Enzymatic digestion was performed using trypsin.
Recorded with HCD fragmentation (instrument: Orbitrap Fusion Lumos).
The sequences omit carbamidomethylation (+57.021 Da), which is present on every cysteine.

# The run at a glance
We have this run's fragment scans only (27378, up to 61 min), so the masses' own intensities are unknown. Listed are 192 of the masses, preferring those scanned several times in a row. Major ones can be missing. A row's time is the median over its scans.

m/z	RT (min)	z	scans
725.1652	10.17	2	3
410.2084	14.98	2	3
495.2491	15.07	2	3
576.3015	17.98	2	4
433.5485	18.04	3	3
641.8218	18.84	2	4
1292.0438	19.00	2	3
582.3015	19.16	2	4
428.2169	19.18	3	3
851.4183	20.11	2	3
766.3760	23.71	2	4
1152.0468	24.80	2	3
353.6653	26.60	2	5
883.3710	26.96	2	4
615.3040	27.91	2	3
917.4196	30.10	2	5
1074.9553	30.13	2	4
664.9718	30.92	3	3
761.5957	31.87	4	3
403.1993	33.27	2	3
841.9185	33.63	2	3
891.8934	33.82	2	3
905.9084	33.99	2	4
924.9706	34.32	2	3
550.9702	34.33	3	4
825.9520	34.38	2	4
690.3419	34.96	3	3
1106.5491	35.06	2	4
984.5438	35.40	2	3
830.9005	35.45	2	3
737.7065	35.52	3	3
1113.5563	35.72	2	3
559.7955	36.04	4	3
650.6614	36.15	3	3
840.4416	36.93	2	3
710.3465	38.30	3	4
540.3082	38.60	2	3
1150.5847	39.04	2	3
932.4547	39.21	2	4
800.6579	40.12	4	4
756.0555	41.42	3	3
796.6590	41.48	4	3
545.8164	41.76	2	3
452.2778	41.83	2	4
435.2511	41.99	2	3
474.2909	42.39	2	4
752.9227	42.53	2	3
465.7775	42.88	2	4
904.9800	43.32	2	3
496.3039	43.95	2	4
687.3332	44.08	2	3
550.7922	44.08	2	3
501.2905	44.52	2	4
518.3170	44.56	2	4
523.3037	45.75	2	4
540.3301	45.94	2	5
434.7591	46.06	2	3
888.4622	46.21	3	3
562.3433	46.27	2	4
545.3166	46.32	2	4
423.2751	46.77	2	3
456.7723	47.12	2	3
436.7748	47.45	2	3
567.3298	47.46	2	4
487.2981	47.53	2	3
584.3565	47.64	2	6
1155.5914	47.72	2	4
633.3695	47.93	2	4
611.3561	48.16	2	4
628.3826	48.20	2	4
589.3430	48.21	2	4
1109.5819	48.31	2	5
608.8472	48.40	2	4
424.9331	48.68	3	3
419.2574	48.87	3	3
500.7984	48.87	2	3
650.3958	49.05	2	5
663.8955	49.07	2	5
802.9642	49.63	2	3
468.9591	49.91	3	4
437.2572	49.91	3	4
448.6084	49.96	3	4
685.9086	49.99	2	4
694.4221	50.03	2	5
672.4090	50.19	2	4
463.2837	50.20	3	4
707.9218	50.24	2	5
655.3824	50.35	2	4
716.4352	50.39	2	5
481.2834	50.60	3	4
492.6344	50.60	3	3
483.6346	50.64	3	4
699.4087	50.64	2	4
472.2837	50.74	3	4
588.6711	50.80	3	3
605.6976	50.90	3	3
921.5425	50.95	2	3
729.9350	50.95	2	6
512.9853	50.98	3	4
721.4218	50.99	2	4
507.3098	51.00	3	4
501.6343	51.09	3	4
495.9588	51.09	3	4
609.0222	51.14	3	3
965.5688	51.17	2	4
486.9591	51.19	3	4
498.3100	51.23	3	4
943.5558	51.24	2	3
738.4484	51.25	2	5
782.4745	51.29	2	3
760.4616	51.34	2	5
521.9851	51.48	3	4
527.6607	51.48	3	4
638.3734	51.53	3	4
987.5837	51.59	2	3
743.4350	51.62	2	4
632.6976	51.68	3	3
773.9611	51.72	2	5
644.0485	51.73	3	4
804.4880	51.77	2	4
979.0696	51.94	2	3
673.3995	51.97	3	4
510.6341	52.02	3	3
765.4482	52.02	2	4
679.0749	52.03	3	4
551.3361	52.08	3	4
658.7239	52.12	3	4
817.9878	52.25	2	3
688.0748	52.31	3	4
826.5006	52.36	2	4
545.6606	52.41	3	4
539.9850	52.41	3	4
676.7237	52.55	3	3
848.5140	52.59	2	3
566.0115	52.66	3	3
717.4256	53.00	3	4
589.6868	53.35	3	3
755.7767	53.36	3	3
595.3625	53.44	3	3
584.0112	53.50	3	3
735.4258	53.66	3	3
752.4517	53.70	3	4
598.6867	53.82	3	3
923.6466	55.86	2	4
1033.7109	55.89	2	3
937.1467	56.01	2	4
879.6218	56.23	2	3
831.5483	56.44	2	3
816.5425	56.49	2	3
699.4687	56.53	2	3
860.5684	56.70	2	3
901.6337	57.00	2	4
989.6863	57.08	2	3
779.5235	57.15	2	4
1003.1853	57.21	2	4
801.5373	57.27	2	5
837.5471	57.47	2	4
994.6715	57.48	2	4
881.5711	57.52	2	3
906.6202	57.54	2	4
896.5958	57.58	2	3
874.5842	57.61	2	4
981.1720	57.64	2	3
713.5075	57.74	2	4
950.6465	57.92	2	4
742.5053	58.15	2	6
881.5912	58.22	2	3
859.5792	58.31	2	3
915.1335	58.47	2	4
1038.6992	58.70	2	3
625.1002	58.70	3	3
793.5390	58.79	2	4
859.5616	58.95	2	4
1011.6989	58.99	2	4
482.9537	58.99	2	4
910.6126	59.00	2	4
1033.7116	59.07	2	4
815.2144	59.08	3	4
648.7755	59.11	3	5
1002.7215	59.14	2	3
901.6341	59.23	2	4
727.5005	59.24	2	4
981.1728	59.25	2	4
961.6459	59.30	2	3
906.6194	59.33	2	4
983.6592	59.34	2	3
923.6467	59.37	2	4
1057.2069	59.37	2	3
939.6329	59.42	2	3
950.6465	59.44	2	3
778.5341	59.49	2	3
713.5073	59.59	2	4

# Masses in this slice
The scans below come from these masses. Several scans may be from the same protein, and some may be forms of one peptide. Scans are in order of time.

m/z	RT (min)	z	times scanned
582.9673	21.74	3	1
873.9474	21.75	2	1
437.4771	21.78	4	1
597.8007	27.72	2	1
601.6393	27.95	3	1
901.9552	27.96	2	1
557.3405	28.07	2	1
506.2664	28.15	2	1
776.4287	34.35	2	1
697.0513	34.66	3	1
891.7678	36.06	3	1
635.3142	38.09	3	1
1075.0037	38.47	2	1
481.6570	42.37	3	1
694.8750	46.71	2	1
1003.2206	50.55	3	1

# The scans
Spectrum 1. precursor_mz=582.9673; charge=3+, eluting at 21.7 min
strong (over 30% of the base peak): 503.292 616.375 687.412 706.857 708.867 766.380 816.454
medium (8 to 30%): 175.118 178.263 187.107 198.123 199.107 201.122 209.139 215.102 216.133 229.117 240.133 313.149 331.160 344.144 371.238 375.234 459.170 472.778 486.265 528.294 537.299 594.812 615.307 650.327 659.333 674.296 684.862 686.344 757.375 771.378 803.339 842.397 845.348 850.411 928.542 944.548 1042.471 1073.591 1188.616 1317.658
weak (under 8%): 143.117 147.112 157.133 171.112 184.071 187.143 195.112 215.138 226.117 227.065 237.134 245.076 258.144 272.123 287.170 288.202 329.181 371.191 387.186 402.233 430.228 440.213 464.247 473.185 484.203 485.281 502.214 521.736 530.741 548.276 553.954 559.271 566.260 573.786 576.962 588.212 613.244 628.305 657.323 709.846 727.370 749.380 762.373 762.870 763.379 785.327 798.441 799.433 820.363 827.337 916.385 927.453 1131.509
Peak assignments: y13++ (766.38), y7 (816.45), y6 (687.41), y4 (503.29), y5 (616.38), y12++ (708.87), y3 (375.23), y11++ (659.33), b2 (216.13), y8 (944.55), internal DV-CO (187.11), internal SL (201.12), y1 (175.12), b3 (331.16), internal EK-H2O (240.13), b6 (674.30), internal VE (229.12), y8++ (472.78), y9++ (537.30), y10 (1188.62), y10++ (594.81), y4-NH3 (486.27), internal DV (215.10), y9-H2O++ (528.29), y11-H2O++ (650.33), y13-H2O++ (757.38), y11 (1317.66), b2-H2O (198.12), y9 (1073.59), b2-NH3 (199.11), b7 (803.34), internal DVED (459.17), b9-H2O (1042.47), b3-H2O (313.15), internal DVE (344.14), b4 (430.23), y14+++ (553.95), b10++ (566.26), internal ED (245.08), internal EK (258.14), y7-NH3 (799.43), b5 (559.27), b10 (1131.51), y2 (288.20), b9++ (530.74), a4 (402.23), y7-H2O (798.44), prec-H2O+++ (576.96), b9-H2O++ (521.74), internal KEA (329.18), b7-H2O (785.33), internal EKE (387.19), internal EDEK (502.21), y4-H2O (485.28), internal ED-H2O (227.07), internal VEDE (473.19)
Sequences that fit:
1. SKDVEDEKEAIQSLR - 0.99

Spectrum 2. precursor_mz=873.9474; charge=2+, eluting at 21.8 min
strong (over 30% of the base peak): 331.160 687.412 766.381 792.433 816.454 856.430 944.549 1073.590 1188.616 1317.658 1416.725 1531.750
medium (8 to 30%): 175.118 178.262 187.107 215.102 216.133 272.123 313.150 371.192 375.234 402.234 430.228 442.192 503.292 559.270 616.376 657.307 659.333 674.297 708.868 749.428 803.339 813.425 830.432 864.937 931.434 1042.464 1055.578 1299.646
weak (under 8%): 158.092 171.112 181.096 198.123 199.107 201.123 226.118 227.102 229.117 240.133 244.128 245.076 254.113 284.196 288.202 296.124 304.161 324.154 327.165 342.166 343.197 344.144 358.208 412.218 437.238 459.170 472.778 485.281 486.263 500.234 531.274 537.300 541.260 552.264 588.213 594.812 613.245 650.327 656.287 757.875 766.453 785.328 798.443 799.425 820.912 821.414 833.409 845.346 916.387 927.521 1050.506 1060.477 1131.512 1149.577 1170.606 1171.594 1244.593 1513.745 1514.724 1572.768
Same neutral mass as scan 1, at another charge and at about the same time. The peaks in common include scan 1's y9, y9++, y10, y10++, y11, y11++, y12++ and y13++.
Peak assignments: y11 (1317.66), y10 (1188.62), y7 (816.45), y9 (1073.59), y8 (944.55), y6 (687.41), b3 (331.16), y13++ (766.38), y13 (1531.75), y12 (1416.73), y4 (503.29), b2 (216.13), y1 (175.12), y12++ (708.87), y5 (616.38), b3-H2O (313.15), b4 (430.23), prec-H2O++ (864.94), y3 (375.23), y11-H2O (1299.65), b6 (674.30), internal DV-CO (187.11), a4 (402.23), y14++ (830.43), internal DV (215.10), b5 (559.27), y11++ (659.33), b8 (931.43), b9-H2O (1042.46), b7 (803.34), y9-H2O (1055.58), y10-NH3 (1171.59), b10 (1131.51), b9 (1060.48), b2-NH3 (199.11), y7-H2O (798.44), y13-NH3 (1514.72), y2 (288.20), y10++ (594.81), internal DVE (344.14), b2-H2O (198.12), b11 (1244.59), y13-NH3++ (757.88), y8++ (472.78), internal ED (245.08), y11-H2O++ (650.33), internal DVED (459.17), y10-H2O (1170.61), b6-H2O (656.29), internal KD (244.13), b5-H2O (541.26), internal KDV (343.20), y9++ (537.30), internal VE (229.12), y4-NH3 (486.26), internal SL (201.12), y3-NH3 (358.21), y13-H2O (1513.75), y8-NH3 (927.52), b14 (1572.77), b4-H2O (412.22), y4-H2O (485.28), y1-NH3 (158.09), y7-NH3 (799.43), a5 (531.27), b7-H2O (785.33)
Sequences that fit:
1. SKDVEDEKEAIQSLR - 0.99

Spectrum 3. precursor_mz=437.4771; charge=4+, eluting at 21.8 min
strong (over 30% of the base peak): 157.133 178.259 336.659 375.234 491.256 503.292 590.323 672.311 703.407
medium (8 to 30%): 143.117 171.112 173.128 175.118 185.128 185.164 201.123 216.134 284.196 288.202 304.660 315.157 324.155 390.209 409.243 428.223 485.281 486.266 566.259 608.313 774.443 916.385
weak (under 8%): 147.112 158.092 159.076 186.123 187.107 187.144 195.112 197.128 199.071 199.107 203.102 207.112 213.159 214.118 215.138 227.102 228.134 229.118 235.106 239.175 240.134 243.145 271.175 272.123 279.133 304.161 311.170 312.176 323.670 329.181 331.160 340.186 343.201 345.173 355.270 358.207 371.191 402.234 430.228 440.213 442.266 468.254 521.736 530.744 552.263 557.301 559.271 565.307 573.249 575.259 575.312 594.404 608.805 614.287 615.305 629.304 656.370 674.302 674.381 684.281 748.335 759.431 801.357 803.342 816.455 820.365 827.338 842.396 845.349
The same neutral mass as scan 1, at another charge and at about the same time. The peaks in common include scan 1's b7, b9++, b10++, y1, y2, y3, y4 and y7.
Peak assignments: y3 (375.23), y4 (503.29), y1 (175.12), y4-NH3 (486.27), b10++ (566.26), b2 (216.13), y2 (288.20), y4-H2O (485.28), b3 (331.16), y1-NH3 (158.09), b4 (430.23), b6 (674.30), y4-H2O++ (243.15), b7 (803.34), internal KEA (329.18), b5 (559.27), y2-NH3 (271.18), a4 (402.23), b9-H2O++ (521.74), b11-NH3++ (614.29), b9++ (530.74), b2-NH3 (199.11), internal KEA-H2O (311.17), y3-NH3 (358.21), y7 (816.46), internal KEAI (442.27)
Sequences that fit:
1. SKDVEDEKEAIQSLR - 0.99

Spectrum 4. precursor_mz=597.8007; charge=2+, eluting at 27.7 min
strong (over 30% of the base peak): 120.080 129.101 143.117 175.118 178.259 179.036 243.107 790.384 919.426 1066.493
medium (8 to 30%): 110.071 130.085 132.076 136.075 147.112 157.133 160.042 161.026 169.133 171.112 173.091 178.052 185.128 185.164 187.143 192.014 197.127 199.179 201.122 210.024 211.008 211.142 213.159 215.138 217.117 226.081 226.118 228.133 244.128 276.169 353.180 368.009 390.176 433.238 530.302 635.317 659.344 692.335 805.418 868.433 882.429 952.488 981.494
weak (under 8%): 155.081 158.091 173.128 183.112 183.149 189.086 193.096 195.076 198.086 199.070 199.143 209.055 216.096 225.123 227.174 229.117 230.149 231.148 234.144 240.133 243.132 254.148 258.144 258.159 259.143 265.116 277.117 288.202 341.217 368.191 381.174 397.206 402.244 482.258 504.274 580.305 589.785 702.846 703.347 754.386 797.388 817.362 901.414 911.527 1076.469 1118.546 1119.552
Peak assignments: y1-H2O (129.10), imm F (120.08), b2 (243.11), y7 (692.34), y9 (952.49), b2-NH3 (226.08), y8 (805.42), y1 (147.11), b3 (390.18), y2-NH3 (217.12), y5-NH3++ (244.13), y1-NH3 (130.09), y4 (433.24), y6 (635.32), y2 (234.14), y5 (504.27)
Sequences that fit:
1. NQFLGMAAQSK - 0.99

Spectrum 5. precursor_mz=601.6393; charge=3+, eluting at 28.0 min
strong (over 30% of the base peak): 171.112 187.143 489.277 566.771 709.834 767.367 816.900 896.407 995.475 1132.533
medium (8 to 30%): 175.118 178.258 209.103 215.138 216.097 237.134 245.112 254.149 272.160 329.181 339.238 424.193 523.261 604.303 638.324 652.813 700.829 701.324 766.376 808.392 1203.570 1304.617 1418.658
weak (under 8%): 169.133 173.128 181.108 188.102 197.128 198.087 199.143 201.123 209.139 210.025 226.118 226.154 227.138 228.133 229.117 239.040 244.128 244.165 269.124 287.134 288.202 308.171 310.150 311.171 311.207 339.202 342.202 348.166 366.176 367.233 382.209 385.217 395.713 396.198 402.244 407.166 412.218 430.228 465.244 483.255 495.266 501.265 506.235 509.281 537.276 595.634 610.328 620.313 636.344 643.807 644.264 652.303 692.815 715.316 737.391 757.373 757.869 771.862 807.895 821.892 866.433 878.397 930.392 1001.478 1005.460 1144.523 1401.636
Peak assignments: y7 (896.41), y8 (995.48), y12++ (709.83), internal IT-CO (187.14), y9 (1132.53), y14++ (816.90), y9++ (566.77), y4 (489.28), y6 (767.37), b2 (171.11), y13++ (766.38), y10 (1203.57), b3 (272.16), b3-H2O (254.15), y11++ (652.81), internal NTAH (424.19), internal IT (215.14), y5 (604.30), internal NT (216.10), y12-H2O++ (700.83), y1 (175.12), y14-NH3++ (808.39), internal HV (237.13), y12 (1418.66), internal AH (209.10), internal TIN (329.18), y11 (1304.62), y14-H2O++ (807.90), y7-H2O (878.40), internal HV-CO (209.14), internal IN (228.13), internal TAH (310.15), internal NT-H2O (198.09), internal TINT (430.23), internal TIN-H2O (311.17), internal AHV (308.17), b8-H2O++ (395.71), internal VE-CO (201.12), prec-H2O+++ (595.63), internal IT-H2O (197.13), y13-NH3++ (757.87), b4-H2O (367.23), y11-H2O++ (643.81), internal NT-CO (188.10), internal NTA-H2O (269.12), y13-H2O++ (757.37), y2 (288.20), b13-NH3++ (692.82), y3 (402.24), a3 (244.17), internal NTA (287.13), internal HVE (366.18), internal VE (229.12), internal AH-CO (181.11), internal HVE-H2O (348.17), y12-NH3 (1401.64), y3-NH3 (385.22)
Sequences that fit:
1. GITINTAHVEYDSNIR - 0.99

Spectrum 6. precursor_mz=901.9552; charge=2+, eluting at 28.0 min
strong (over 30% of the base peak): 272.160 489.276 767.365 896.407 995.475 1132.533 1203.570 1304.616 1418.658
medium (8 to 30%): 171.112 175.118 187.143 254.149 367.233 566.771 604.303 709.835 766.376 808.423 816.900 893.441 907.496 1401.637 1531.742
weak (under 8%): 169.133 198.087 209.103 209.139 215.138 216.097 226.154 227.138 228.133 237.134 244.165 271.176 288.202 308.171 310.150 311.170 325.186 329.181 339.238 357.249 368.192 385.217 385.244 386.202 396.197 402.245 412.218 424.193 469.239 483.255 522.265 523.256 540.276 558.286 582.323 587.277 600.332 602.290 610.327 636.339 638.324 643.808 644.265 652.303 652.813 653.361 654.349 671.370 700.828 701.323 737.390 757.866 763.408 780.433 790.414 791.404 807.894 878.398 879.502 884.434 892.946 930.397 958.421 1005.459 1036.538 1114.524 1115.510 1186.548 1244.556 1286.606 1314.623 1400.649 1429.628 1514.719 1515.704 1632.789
The same neutral mass as scan 5, at another charge and at about the same time. Shared peaks include that scan's y9++, y10, y11, y11++, y12, y12++, y13++ and y14++.
Peak assignments: y9 (1132.53), y8 (995.48), y7 (896.41), y4 (489.28), y12 (1418.66), y10 (1203.57), b3 (272.16), y11 (1304.62), y6 (767.37), b3-H2O (254.15), y9++ (566.77), y14++ (816.90), b2 (171.11), y12++ (709.84), prec-NH3++ (893.44), y1 (175.12), internal IT-CO (187.14), y13++ (766.38), y5 (604.30), b4-H2O (367.23), b8 (808.42), y13 (1531.74), b9 (907.50), internal IT (215.14), a8 (780.43), internal TIN (329.18), prec-H2O++ (892.95), b12 (1314.62), internal NT (216.10), y11++ (652.81), internal IN (228.13), y12-H2O (1400.65), y9-NH3 (1115.51), internal HV (237.13), y7-H2O (878.40), y14 (1632.79), internal NTAH (424.19), b10 (1036.54), y10++ (602.29), a9 (879.50), b7-H2O (653.36), internal TAH (310.15), internal HV-CO (209.14), y11-H2O (1286.61), y2 (288.20), b8-H2O (790.41), internal AH (209.10), y14-H2O++ (807.89), internal TIN-H2O (311.17), y12-H2O++ (700.83), y3 (402.25), b14 (1515.70), y2-NH3 (271.18), b4 (385.24), y3-NH3 (385.22), b8-NH3 (791.40), b6-H2O (582.32), y13-NH3 (1514.72), internal NT-H2O (198.09), a4 (357.25), a3 (244.17), y13-NH3++ (757.87), y10-NH3 (1186.55), internal AHV (308.17), b6 (600.33), b7 (671.37), y11-H2O++ (643.81), y9-H2O (1114.52), y5-NH3 (587.28), b7-NH3 (654.35)
Sequences that fit:
1. GITINTAHVEYDSNIR - 0.99

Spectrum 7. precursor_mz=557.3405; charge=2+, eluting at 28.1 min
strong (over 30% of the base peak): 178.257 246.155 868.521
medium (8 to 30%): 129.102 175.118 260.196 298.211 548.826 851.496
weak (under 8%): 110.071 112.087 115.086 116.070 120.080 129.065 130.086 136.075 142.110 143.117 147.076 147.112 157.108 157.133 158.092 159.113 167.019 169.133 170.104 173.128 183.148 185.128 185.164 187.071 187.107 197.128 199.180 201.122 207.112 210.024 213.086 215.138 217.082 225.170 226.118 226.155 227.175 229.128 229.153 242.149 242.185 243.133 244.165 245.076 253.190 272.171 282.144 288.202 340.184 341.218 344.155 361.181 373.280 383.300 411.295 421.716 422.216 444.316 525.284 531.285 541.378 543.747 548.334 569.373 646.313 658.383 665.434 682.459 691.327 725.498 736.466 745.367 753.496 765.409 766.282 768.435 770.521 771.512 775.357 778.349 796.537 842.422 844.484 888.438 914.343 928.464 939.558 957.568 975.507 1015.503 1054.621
Peak assignments: y2 (246.16), b8 (868.52), internal ILA (298.21), prec-NH3++ (548.83), y1 (175.12), b8-NH3 (851.50), y9 (957.57), internal LA (185.13), y8 (844.48), b5 (569.37), internal IL-CO (199.18), y2-NH3 (229.13), b7 (753.50), b6 (682.46), y1-H2O (157.11), y1-NH3 (158.09), b9 (939.56), internal LS (201.12), prec-H2O++ (548.33), internal IL (227.18), internal LS-CO (173.13), internal SV (187.11), imm R-NH3 (112.09), internal AD (187.07), y6 (658.38), internal LA-CO (157.13), y3-NH3 (344.16), a5 (541.38), internal SV-CO (159.11), b7-NH3 (736.47), y3 (361.18), a7 (725.50), b6-NH3 (665.43)
Sequences that fit:
1. RLSVILADAR - 0.99

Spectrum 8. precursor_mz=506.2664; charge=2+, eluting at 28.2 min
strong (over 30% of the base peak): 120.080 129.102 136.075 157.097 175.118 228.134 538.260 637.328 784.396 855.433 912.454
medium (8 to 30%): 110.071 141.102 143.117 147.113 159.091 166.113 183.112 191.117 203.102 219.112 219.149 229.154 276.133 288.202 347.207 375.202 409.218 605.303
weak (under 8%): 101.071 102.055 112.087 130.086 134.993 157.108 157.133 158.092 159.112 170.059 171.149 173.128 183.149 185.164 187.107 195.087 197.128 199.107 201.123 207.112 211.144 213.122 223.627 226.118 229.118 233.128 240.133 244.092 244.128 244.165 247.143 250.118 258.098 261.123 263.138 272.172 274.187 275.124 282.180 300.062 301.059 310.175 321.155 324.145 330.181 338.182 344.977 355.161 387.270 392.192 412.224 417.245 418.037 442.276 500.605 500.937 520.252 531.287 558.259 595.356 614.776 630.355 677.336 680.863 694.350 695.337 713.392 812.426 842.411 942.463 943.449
Peak assignments: y8 (912.45), y5 (637.33), y4 (538.26), y6 (784.40), b2 (157.10), imm F (120.08), b3 (228.13), y1 (175.12), y7 (855.43), imm Y (136.08), a2 (129.10), y3 (409.22), a4 (347.21), internal AF-CO (191.12), internal FV-CO (219.15), internal AF (219.11), b4 (375.20), internal GAF (276.13), y2-NH3 (321.16), y2 (338.18), internal FV (247.14), internal VE-CO (201.12), y4-H2O (520.25), y1-NH3 (158.09), internal VE (229.12), imm E (102.06), imm R-NH3 (112.09), y3-NH3 (392.19), y4-NH3++ (261.12), y1-H2O (157.11)
Sequences that fit:
1. VGAFVEAYR - 0.99

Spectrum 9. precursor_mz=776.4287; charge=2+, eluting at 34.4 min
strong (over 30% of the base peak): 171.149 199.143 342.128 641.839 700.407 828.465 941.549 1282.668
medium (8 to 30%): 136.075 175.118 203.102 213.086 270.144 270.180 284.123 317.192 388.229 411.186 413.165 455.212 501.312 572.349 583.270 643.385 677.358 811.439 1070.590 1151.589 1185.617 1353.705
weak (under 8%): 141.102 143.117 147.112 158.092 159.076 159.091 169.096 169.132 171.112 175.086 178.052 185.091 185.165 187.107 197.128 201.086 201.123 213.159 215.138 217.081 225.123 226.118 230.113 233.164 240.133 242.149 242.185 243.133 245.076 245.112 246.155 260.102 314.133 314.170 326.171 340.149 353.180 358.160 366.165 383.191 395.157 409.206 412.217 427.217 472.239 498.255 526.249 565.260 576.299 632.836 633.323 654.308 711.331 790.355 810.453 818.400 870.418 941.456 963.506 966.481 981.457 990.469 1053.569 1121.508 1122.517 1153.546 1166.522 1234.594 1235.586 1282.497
Peak assignments: y8 (700.41), y9 (828.47), y13 (1282.67), b2 (199.14), internal PDE (342.13), y10 (941.55), a2 (171.15), y13++ (641.84), internal PD (213.09), y12 (1185.62), y14 (1353.71), internal PDEL (455.21), y11 (1070.59), y6 (572.35), y1 (175.12), y7 (643.39), y4 (388.23), y14++ (677.36), y9-NH3 (811.44), internal APDE (413.17), internal PDELQ (583.27), b3 (270.18), y5 (501.31), internal APD (284.12), y3 (317.19), internal VAPD (383.19), internal PD-CO (185.09), internal AP-CO (141.10), internal DE (245.08), internal AP (169.10), internal EL-H2O (225.12), internal EL-CO (215.14), internal DEL (358.16), y11-NH3 (1053.57), internal LQ (242.15), internal VA (171.11), y2 (246.16), internal VA-CO (143.12), internal EL (243.13), y13-H2O++ (632.84), y1-NH3 (158.09), y13-NH3++ (633.32), a3 (242.19), internal DEL-H2O (340.15), internal DE-CO (217.08)
Sequences that fit:
1. VVAPDELQGAALAAAR - 0.99

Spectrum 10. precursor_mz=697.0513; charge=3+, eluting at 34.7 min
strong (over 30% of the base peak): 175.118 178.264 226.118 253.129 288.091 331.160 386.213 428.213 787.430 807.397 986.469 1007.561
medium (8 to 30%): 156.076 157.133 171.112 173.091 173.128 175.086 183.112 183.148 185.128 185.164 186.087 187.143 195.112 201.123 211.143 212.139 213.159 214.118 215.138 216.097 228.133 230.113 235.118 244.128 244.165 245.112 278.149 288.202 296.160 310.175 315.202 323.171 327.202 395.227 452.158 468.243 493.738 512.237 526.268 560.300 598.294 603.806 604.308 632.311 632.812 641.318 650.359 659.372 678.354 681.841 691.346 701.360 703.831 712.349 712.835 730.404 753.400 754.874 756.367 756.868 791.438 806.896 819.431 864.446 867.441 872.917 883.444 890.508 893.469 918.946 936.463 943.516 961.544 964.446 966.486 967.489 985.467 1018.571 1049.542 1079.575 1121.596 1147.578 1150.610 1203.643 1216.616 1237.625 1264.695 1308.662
Peak assignments: y9 (787.43), b9 (890.51), b7 (678.35), b8 (791.44), y6 (560.30), y7 (659.37), b13 (1203.64), y2-NH3 (201.12), y11 (943.52), b2 (171.11), b10 (961.54), b3 (228.13), b11 (1018.57), y8 (730.40), a7 (650.36)
Sequences that fit:
1. IGGDVHVLVAGQGVGAVAEAAAK - 0.99

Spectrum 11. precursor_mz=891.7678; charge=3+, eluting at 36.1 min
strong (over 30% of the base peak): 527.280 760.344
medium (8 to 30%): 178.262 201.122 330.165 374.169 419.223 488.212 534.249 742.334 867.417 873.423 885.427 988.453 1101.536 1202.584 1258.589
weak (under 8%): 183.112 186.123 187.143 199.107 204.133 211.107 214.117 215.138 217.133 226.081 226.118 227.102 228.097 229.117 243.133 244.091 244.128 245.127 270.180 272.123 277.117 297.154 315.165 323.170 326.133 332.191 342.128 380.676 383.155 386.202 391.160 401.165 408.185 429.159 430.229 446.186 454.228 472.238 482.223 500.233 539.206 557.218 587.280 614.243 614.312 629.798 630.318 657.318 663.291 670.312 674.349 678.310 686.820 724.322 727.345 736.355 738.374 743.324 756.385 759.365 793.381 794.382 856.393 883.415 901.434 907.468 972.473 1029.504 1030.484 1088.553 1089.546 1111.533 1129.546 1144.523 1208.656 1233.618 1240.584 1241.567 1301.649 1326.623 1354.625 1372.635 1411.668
Peak assignments: y7 (760.34), y11 (1202.58), y9 (988.45), y8 (873.42), a2 (201.12), b8 (885.43), y10 (1101.54), y4 (419.22), b8-H2O (867.42), internal TID (330.17), y5 (534.25), y7-H2O (742.33), b11 (1258.59), internal PFEN (488.21), internal EPF (374.17), internal PED (342.13), b4-H2O (383.16), b2 (229.12), b4 (401.17), internal PEDSQ (557.22), b5-H2O (482.22), internal TI-CO (187.14), b13++ (736.36), y7++ (380.68), b12++ (686.82), y3-NH3 (315.17), internal TI (215.14), internal PF-CO (217.13), y2-H2O (186.12), b10-H2O (1111.53), b7-H2O (738.37), b10 (1129.55), b2-H2O (211.11), b11++ (629.80), b3-H2O (326.13), b5 (500.23), internal PFENV (587.28), y7-NH3 (743.32), y3 (332.19), a5 (472.24), b11-H2O (1240.58), b12 (1372.64), internal KQE (386.20), b7 (756.39), internal EN (244.09), y6 (663.29), internal PF (245.13), internal EP (227.10), internal EN-H2O (226.08), internal FEN (391.16), y2 (204.13), internal PEDS (429.16), y12 (1301.65), internal NV (214.12), internal EP-CO (199.11), b13-H2O++ (727.35), internal VDG (272.12), b12-H2O (1354.63), y8-NH3 (856.39), internal FE (277.12), internal PEDSQG (614.24), b12-NH3++ (678.31), b11-NH3 (1241.57)
Sequences that fit:
1. EVDGVKQEPFENVTIDIPEDSQGK - 0.99

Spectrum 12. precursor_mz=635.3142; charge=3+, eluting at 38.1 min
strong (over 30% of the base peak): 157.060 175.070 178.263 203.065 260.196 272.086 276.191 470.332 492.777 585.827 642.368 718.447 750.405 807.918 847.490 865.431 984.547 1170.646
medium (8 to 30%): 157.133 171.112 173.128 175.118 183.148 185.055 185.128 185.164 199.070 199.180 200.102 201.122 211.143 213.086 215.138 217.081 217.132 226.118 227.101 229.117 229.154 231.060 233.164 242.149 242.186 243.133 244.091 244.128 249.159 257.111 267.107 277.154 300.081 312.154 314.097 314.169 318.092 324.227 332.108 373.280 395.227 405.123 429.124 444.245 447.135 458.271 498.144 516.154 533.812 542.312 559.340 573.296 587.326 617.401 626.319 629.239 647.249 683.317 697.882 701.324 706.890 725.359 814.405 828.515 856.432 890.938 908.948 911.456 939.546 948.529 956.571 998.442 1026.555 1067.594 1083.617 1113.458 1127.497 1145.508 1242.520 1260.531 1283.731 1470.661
Peak assignments: y8 (984.55), b2 (175.07), y15++ (865.43), y4 (470.33), y14++ (807.92), y2 (260.20), y13++ (750.41), y10 (1170.65), y8++ (492.78), b2-H2O (157.06), y7 (847.49), y11++ (642.37), y10++ (585.83), b3-H2O (272.09), internal SD (203.07), y6 (718.45), internal PL-CO (183.15), internal PL (211.14), internal SDD (318.09), internal SE (217.08), y9 (1083.62), y5 (617.40), y12++ (706.89), y15-H2O++ (856.43), b4 (405.12), internal DD (231.06), internal DSE-H2O (314.10), internal SD-H2O (185.06), internal EL-CO (215.14), y16++ (908.95), y12-H2O++ (697.88), internal SDD-H2O (300.08), y9++ (542.31), internal DDSE (447.14), internal SE-H2O (199.07), y3 (373.28), internal LS (201.12), internal DSE (332.11), y11 (1283.73), internal EL (243.13), internal LS-CO (173.13), internal PLL (324.23), y2-H2O (242.19), internal HE (267.11)
Sequences that fit:
1. SSDDSELSVHETFPLLK - 0.99

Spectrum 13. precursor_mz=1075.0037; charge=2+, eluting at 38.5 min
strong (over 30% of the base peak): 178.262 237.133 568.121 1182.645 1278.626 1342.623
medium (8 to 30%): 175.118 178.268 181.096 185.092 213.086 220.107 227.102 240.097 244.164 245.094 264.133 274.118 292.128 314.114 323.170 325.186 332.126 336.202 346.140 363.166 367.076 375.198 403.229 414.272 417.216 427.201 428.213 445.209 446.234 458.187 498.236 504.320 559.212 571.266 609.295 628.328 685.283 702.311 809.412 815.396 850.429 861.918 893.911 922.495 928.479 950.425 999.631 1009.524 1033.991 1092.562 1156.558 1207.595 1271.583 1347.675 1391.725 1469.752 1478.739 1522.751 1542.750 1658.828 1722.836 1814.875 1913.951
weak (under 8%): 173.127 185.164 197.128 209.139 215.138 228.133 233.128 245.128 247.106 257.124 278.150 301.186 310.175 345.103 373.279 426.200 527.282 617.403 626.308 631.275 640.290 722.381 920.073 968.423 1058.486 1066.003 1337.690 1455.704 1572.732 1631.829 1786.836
Peak assignments: y12-CH4SO (1278.63), y12 (1342.62), y7 (809.41), y10-CH4SO (1092.56), y1 (175.12), y9 (1009.52), y11-CH4SO (1207.60), b3 (363.17), y5 (609.30), y4 (446.23), y16-CH4SO++ (861.92), internal PM[Oxidation]S (332.13), y14-CH4SO (1478.74), y16-CH4SO (1722.84), a2 (264.13), y11 (1271.58), internal PM[Oxidation]S-H2O (314.11), y10 (1156.56), y16++ (893.91), b2 (292.13), internal PM[Oxidation]SI (445.21), y14 (1542.75), y3 (375.20), y8 (922.50), b3-NH3 (346.14), b2-H2O (274.12), y16 (1786.84), internal PM[Oxidation]SIAD (631.28), prec-H2O++ (1066.00), y6 (722.38), y13 (1455.70)
Sequences that fit:
1. QYAPM[Oxidation]SIADM[Oxidation]SLSLYAAER - 0.99

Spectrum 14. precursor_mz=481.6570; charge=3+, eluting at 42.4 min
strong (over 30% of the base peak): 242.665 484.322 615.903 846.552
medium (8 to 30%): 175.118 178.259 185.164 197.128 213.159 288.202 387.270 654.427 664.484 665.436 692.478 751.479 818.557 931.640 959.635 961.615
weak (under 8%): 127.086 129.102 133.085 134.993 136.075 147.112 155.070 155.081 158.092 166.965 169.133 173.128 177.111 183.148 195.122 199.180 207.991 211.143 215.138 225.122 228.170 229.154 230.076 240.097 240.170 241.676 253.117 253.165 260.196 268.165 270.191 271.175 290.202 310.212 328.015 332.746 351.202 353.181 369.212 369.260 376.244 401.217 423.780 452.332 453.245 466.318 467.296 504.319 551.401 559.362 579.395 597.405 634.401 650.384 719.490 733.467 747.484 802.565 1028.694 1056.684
Peak assignments: y4 (484.32), b8 (846.55), y11++ (615.90), y4++ (242.67), a2 (185.16), a9 (931.64), b6 (692.48), y3 (387.27), y6 (654.43), y12++ (665.44), y1 (175.12), y7 (751.48), a8 (818.56), y9 (961.62), a6 (664.48), y2 (288.20), b9 (959.64), b2 (213.16), internal PV (197.13), internal PV-CO (169.13), y4-NH3 (467.30), internal PG (155.08), y2-NH3 (271.18), internal PL-CO (183.15), y7++ (376.24), internal LPG (268.17), y2-H2O (270.19), y5 (597.41), internal PL (211.14), b5 (579.40), b5++ (290.20), internal LPV (310.21), b8++ (423.78), y1-NH3 (158.09), y3-H2O (369.26), b4++ (241.68), a5 (551.40), a10 (1028.69), b10 (1056.68), internal PG-CO (127.09)
Sequences that fit:
1. LVVR[Methyl]PLPGLPVIR - 0.75
2. other - 0.25

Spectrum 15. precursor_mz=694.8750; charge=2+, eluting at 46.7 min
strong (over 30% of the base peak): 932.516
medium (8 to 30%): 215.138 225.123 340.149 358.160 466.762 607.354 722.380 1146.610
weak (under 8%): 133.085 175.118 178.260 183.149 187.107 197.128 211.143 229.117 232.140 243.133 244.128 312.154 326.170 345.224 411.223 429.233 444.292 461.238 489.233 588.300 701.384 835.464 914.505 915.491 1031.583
Peak assignments: y8 (932.52), b3-H2O (340.15), b3 (358.16), a2 (215.14), y5 (607.35), b2-H2O (225.12), y10 (1146.61), y6 (722.38), y8++ (466.76), internal VP (197.13), y7 (835.46), y9 (1031.58), internal PLD (326.17), internal PL-CO (183.15), b2 (243.13), y3 (345.22), y2 (232.14), internal DVP (312.15), internal PLDYV (588.30), y4 (444.29), y8-NH3 (915.49), internal PLDY (489.23), y1 (175.12), internal PL (211.14), internal LD (229.12), internal PLDYVL (701.38), y8-H2O (914.51)
Sequences that fit:
1. ELDVPLDYVLGR - 0.99

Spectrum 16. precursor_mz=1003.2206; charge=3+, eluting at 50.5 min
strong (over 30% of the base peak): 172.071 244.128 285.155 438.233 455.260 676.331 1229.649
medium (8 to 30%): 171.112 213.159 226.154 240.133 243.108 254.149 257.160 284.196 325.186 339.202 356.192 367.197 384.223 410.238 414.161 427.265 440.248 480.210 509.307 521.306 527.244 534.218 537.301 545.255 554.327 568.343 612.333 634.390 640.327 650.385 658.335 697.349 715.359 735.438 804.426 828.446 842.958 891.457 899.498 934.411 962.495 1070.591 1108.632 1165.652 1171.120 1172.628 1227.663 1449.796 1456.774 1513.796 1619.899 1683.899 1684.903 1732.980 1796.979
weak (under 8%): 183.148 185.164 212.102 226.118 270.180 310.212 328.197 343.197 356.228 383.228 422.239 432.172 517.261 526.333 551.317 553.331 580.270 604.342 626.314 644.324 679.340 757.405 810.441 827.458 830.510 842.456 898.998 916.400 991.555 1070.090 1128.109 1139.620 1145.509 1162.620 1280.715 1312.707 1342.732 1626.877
Peak assignments: b3 (285.16), y6 (676.33), b2 (172.07), y12 (1229.65), b5-NH3 (438.23), b5 (455.26), y17 M+1 (1684.90), y15 (1513.80), y11 (1172.63), b6 (554.33), y17 (1683.90), b6-NH3 (537.30), y6-CH4SO (612.33), internal GPLA (339.20), y8 (891.46), y12-CH4SO (1165.65), b4 (384.22), a3 (257.16), y9 (962.50), y15-CH4SO (1449.80), y18 (1796.98), a5 (427.27), y17-CH4SO (1619.90), y18++ M+1 (899.50), b4-NH3 (367.20), y24++ (1171.12), internal LVA (284.20), y22++ M+1 (1070.59), y7 (804.43), internal VA (171.11), y17++ M+1 (842.96), y4 (480.21), y14 (1456.77), internal LV (213.16), internal KP (226.15), y25++ (1227.66), y11-CH4SO (1108.63), b7-NH3 (650.39), y18-CH4SO (1732.98), a6 (526.33), y15++ (757.41), y22++ (1070.09), y13 (1342.73), y16 (1626.88), internal GTAI (343.20), a4 (356.23), y8-CH4SO (827.46), y27++ (1312.71), y18++ (899.00), internal LV-CO (185.16), internal VAV (270.18), y17++ (842.46), y27-CH4SO++ (1280.72)
Sequences that fit:
1. GNLVAVISDGTAILGLGNLGPLASKPVM[Oxidation]EGK - 0.98

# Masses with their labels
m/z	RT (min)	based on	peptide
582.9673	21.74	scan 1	SKDVEDEKEAIQSLR
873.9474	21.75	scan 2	SKDVEDEKEAIQSLR
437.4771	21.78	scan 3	SKDVEDEKEAIQSLR
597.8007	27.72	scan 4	NQFLGMAAQSK
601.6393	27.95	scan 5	GITINTAHVEYDSNIR
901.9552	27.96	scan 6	GITINTAHVEYDSNIR
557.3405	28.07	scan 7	RLSVILADAR
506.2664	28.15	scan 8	VGAFVEAYR
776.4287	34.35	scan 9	VVAPDELQGAALAAAR
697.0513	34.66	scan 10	IGGDVHVLVAGQGVGAVAEAAAK
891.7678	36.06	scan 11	EVDGVKQEPFENVTIDIPEDSQGK
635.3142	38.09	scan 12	SSDDSELSVHETFPLLK
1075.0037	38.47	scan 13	QYAPM[Oxidation]SIADM[Oxidation]SLSLYAAER
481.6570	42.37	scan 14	LVVR[Methyl]PLPGLPVIR (uncertain)
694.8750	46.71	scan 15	ELDVPLDYVLGR
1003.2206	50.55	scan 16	GNLVAVISDGTAILGLGNLGPLASKPVM[Oxidation]EGK